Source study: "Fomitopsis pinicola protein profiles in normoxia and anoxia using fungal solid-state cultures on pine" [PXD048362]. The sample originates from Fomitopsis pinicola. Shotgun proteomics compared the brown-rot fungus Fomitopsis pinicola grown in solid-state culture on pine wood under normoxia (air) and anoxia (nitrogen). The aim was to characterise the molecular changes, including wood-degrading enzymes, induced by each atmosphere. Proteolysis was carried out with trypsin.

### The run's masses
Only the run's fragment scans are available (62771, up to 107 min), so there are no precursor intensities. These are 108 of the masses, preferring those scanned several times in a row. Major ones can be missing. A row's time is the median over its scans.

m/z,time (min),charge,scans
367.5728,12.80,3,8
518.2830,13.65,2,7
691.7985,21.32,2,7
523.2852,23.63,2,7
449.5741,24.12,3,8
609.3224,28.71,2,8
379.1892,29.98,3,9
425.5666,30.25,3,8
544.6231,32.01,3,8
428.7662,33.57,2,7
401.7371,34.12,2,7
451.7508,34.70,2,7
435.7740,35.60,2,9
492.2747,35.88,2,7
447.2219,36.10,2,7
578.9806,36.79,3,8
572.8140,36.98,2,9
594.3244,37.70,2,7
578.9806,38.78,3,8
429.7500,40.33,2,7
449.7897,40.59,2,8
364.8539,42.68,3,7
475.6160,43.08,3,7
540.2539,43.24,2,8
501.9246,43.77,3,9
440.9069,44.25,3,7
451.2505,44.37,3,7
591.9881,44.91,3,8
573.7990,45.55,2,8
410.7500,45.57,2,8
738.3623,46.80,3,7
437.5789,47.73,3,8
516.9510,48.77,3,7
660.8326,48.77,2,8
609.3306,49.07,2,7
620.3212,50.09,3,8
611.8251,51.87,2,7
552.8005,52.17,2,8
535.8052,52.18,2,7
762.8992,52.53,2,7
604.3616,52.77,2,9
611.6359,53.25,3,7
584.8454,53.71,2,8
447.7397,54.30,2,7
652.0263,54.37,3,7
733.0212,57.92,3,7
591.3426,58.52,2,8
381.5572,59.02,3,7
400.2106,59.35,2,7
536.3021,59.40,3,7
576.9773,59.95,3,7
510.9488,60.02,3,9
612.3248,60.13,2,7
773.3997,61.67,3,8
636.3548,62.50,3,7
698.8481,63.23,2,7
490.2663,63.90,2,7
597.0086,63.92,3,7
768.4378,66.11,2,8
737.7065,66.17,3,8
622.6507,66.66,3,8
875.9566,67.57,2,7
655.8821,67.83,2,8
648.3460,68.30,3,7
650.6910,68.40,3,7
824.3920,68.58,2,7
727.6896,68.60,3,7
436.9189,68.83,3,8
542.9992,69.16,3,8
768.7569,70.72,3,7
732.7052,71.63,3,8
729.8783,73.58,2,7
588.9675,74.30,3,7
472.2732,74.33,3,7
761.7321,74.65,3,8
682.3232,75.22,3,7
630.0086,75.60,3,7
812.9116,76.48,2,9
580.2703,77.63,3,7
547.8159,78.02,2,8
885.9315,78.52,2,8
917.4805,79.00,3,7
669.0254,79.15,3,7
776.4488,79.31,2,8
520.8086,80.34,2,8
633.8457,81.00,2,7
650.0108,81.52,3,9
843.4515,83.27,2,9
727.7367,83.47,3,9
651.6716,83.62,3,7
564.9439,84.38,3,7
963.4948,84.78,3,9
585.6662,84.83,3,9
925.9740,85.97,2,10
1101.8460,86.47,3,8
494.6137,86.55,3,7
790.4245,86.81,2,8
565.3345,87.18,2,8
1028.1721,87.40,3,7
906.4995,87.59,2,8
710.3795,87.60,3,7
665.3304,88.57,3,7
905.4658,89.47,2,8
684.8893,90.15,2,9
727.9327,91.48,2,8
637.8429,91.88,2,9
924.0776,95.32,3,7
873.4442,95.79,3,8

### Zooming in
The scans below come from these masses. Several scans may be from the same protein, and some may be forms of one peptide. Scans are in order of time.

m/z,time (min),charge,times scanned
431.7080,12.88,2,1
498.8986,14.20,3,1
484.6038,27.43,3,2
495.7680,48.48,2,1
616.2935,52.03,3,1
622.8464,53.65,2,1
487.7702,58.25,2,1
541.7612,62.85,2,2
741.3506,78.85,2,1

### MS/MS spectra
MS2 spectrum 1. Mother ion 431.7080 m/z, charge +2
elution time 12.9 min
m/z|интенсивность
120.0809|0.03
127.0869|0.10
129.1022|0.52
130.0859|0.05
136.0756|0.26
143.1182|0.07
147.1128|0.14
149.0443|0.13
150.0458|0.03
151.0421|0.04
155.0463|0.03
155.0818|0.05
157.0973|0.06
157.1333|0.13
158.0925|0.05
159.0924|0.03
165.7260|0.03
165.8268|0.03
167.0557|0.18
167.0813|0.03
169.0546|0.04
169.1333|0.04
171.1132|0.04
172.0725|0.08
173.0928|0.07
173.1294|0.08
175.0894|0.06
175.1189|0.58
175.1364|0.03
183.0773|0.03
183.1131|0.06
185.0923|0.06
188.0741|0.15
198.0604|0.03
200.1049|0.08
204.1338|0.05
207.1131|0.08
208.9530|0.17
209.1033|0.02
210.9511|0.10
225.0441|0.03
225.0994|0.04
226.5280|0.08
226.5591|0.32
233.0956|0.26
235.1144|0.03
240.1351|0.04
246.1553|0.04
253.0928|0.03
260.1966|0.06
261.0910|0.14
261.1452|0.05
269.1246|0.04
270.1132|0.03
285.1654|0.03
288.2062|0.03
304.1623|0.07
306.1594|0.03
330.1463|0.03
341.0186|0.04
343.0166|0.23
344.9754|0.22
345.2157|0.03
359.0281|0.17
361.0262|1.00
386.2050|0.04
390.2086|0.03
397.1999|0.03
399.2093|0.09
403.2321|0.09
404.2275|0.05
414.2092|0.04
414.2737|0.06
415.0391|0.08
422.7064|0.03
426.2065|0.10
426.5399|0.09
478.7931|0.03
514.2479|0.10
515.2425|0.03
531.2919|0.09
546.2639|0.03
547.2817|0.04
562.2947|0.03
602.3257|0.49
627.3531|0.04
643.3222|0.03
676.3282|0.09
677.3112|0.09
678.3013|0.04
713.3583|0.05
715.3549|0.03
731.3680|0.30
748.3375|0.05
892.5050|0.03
Fragment ions: 175.12 is y1; 304.16 is y2; 403.23 is y3; 531.29 is y4; 602.33 is y5; 731.37 is y6; 261.09 is b2; 158.09 is y1-NH3; 386.21 is y3-NH3; 713.36 is y6-H2O; 233.10 is a2; 422.71 is parent-H2O++
Candidates: {"MEAQVER": "good"}
Source protein: mRNA decay factor PAT1 domain-containing protein (FOMPIDRAFT_1162721, S8E7U4, Fomitopsis schrenkii)

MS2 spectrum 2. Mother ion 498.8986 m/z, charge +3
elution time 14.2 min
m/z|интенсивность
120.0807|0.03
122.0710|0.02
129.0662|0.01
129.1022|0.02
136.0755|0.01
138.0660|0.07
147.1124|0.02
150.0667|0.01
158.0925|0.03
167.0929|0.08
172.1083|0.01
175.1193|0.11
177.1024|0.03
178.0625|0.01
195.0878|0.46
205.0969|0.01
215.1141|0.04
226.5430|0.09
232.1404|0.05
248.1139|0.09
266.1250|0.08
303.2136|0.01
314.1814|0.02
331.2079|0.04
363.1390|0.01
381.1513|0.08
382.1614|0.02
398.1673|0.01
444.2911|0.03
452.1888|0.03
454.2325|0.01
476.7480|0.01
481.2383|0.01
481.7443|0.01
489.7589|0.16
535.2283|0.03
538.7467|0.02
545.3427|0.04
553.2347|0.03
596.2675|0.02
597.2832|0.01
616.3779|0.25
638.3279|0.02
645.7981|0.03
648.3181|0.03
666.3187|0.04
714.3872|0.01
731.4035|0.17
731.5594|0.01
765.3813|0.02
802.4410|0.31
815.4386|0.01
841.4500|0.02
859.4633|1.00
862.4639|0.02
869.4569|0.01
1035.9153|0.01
Fragment ions: 175.12 is y1; 303.21 is y2; 481.24 is y7++; 538.75 is y8++; 596.27 is y9++; 645.80 is y10++; 205.10 is b2; 158.09 is y1-NH3; 177.10 is a2; 120.08 is imm F; 481.74 is y7++ isotope
Candidates: {"GFVDDDEEREKR": "good"}
Source protein: mRNA decay factor PAT1 domain-containing protein (FOMPIDRAFT_1162721, S8E7U4, Fomitopsis schrenkii)
Probable co-eluting peptide: HGADATIVGR, 2+, precursor 498.76. Ions: 195.09 is b2; 232.14 is y2; 266.13 is b3; 331.21 is y3; 381.15 is b4; 444.29 is y4; 452.19 is b5; 545.34 is y5; 553.23 is b6; 616.38 is y6; 666.32 is b7; 731.40 is y7; 802.44 is y8; 859.46 is y9

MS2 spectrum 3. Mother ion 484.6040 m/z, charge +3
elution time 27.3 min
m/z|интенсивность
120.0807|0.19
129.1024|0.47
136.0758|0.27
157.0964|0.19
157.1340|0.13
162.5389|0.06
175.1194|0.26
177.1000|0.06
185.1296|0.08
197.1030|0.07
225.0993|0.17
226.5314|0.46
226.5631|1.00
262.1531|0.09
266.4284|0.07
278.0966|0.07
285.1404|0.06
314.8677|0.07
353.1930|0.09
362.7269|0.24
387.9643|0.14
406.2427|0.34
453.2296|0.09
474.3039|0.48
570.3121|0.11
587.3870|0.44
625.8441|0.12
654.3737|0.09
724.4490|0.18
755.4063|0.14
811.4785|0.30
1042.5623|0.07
Fragment ions: 175.12 is y1; 654.37 is y5; 755.41 is y6; 1042.56 is y9; 570.31 is y10++; 185.13 is b2; 157.13 is a2
Candidates: {"IAQPSSLTHTQLR": "good"}
Source protein: mRNA decay factor PAT1 domain-containing protein (FOMPIDRAFT_1162721, S8E7U4, Fomitopsis schrenkii)

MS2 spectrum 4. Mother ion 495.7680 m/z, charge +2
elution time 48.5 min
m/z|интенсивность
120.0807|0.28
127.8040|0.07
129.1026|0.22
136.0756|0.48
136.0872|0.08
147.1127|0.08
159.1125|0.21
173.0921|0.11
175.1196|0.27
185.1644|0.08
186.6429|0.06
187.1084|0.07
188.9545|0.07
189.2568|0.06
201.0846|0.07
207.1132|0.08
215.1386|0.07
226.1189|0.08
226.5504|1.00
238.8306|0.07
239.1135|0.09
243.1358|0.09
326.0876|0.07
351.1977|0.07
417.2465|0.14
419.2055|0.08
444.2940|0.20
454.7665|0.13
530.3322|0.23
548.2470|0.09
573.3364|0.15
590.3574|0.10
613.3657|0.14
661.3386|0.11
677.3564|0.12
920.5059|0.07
Fragment ions: 175.12 is y1; 417.25 is y3; 530.33 is y4; 677.36 is y5; 201.08 is b2; 613.37 is y5-CH4SO; 173.09 is a2
Candidates: {"EALM(ox)ILER": "firm"}
Source protein: mRNA decay factor PAT1 domain-containing protein (FOMPIDRAFT_1162721, S8E7U4, Fomitopsis schrenkii)

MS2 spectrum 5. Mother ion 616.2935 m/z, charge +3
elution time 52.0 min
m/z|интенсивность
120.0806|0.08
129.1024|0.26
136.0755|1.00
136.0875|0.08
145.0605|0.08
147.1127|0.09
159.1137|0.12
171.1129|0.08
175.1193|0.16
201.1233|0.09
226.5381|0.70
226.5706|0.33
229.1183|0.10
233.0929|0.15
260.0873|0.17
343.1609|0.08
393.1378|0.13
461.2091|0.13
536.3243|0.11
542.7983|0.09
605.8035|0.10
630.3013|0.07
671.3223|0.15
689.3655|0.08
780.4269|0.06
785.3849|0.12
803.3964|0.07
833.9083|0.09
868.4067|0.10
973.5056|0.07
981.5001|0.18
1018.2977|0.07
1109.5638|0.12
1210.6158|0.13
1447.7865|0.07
Fragment ions: 175.12 is y1; 536.32 is y4; 981.50 is y8; 1109.56 is y9; 1210.62 is y10; 605.80 is y10++; 671.32 is y11++; 785.38 is y13++; 393.14 is b3; 201.12 is int DL-CO; 229.12 is int DL; 343.16 is int NDL; 461.21 is int DLMT; 120.08 is imm F; 136.08 is imm Y
Candidates: {"YNDLMTQSDKDFITR": "firm"}
Source protein: mRNA decay factor PAT1 domain-containing protein (FOMPIDRAFT_1162721, S8E7U4, Fomitopsis schrenkii)

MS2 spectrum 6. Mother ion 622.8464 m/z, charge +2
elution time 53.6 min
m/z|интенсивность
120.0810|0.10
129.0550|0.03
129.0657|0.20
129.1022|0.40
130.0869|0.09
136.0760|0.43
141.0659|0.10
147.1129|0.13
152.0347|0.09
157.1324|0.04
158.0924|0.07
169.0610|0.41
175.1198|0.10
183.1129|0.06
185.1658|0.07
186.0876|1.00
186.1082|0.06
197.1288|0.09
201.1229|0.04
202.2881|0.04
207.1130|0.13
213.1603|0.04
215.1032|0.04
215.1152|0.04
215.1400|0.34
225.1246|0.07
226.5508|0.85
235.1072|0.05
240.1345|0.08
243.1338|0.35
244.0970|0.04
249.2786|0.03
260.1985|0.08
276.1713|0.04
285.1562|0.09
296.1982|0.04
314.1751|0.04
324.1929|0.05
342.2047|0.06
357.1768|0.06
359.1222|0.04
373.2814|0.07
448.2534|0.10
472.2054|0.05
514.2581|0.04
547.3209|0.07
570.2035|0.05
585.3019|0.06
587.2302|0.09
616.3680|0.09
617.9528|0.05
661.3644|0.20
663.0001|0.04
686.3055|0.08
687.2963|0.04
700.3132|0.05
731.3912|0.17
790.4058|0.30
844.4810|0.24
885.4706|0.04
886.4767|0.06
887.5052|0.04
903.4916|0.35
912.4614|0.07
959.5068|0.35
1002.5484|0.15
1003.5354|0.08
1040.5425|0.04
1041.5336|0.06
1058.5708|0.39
Fragment ions: 175.12 is y1; 448.25 is y4; 547.32 is y5; 661.36 is y6; 790.41 is y7; 903.49 is y8; 1002.55 is y9; 243.13 is b2; 342.20 is b3; 158.09 is y1-NH3; 885.47 is y8-H2O; 886.48 is y8-NH3; 225.12 is b2-H2O; 324.19 is b3-H2O; 215.14 is a2; 357.18 is int LEN
Candidates: {"ELVLENVSSVR": "firm"}
Source protein: mRNA decay factor PAT1 domain-containing protein (FOMPIDRAFT_1162721, S8E7U4, Fomitopsis schrenkii)
Probable co-eluting peptide: GQVDLDNEILK, 2+, precursor 622.33. Ions: 147.11 is y1; 186.09 is b2; 260.20 is y2; 285.16 is b3; 373.28 is y3; 616.37 is y5; 731.39 is y6; 844.48 is y7; 959.51 is y8; 1058.57 is y9

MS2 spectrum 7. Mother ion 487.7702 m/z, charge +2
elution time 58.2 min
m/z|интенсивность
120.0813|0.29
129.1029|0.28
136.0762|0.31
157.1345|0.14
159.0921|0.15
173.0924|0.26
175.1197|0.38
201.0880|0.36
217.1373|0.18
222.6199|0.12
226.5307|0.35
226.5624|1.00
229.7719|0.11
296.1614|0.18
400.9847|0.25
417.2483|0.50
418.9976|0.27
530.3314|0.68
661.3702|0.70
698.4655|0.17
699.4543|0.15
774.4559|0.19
Relative to scan 4, this peptide measures about 16.00 Da lighter. The peaks in common include scan 4's b2, y1, y3 and y4. Shifted by that mass: that scan's y5 to 661.37.
Fragment ions: 175.12 is y1; 417.25 is y3; 530.33 is y4; 661.37 is y5; 774.46 is y6; 201.09 is b2; 296.16 is b3-H2O; 173.09 is a2
Candidates: {"EALMILER": "firm"}
Source protein: mRNA decay factor PAT1 domain-containing protein (FOMPIDRAFT_1162721, S8E7U4, Fomitopsis schrenkii)

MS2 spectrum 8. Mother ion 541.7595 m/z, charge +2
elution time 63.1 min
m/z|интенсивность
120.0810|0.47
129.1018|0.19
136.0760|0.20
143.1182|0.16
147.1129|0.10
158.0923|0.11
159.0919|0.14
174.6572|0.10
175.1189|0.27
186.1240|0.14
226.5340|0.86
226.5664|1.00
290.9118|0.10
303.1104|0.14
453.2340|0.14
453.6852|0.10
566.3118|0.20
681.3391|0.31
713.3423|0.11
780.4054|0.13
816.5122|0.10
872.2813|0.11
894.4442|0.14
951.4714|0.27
Fragment ions: 175.12 is y1; 566.31 is y4; 681.34 is y5; 780.41 is y6; 894.44 is y7; 951.47 is y8; 303.11 is b3; 158.09 is y1-NH3; 120.08 is imm F
Candidates: {"MGNVDIFMR": "firm"}
Source protein: mRNA decay factor PAT1 domain-containing protein (FOMPIDRAFT_1162721, S8E7U4, Fomitopsis schrenkii)

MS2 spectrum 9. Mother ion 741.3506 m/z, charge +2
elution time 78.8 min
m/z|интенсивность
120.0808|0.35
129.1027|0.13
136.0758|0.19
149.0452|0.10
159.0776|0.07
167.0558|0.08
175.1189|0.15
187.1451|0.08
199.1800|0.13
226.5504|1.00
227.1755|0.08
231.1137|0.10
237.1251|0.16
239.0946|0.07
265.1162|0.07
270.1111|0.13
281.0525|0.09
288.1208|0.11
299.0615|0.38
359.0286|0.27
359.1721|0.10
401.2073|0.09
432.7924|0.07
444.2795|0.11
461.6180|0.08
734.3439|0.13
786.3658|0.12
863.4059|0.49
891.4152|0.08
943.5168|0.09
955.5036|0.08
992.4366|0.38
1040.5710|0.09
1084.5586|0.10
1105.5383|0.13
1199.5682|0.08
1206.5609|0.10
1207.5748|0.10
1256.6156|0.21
Fragment ions: 175.12 is y1; 734.34 is y6; 863.41 is y7; 992.44 is y8; 1105.54 is y9; 1206.56 is y10; 359.17 is b4-H2O; 120.08 is imm F; 1207.57 is y10 isotope
Candidates: {"GAFTLEEVEAEMR": "firm"}
Source protein: mRNA decay factor PAT1 domain-containing protein (FOMPIDRAFT_1162721, S8E7U4, Fomitopsis schrenkii)

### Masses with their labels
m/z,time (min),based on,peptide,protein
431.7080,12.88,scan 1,MEAQVER,mRNA decay factor PAT1 domain-containing protein (S8E7U4)
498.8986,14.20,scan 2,GFVDDDEEREKR,mRNA decay factor PAT1 domain-containing protein (S8E7U4)
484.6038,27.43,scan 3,IAQPSSLTHTQLR,mRNA decay factor PAT1 domain-containing protein (S8E7U4)
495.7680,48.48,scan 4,EALM(ox)ILER,mRNA decay factor PAT1 domain-containing protein (S8E7U4)
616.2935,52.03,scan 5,YNDLMTQSDKDFITR,mRNA decay factor PAT1 domain-containing protein (S8E7U4)
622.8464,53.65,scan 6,ELVLENVSSVR,mRNA decay factor PAT1 domain-containing protein (S8E7U4)
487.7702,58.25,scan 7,EALMILER,mRNA decay factor PAT1 domain-containing protein (S8E7U4)
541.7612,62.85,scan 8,MGNVDIFMR,mRNA decay factor PAT1 domain-containing protein (S8E7U4)
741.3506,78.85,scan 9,GAFTLEEVEAEMR,mRNA decay factor PAT1 domain-containing protein (S8E7U4)

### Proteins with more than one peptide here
- Scans 1, 2, 3, 4, 5, 6, 7, 8 and 9: 8 peptides of mRNA decay factor PAT1 domain-containing protein (FOMPIDRAFT_1162721, S8E7U4, Fomitopsis schrenkii). These scans cover residues 185-197, 214-226, 458-472, 538-544, 644-651, 928-938 and 940-960 of its 971 residues.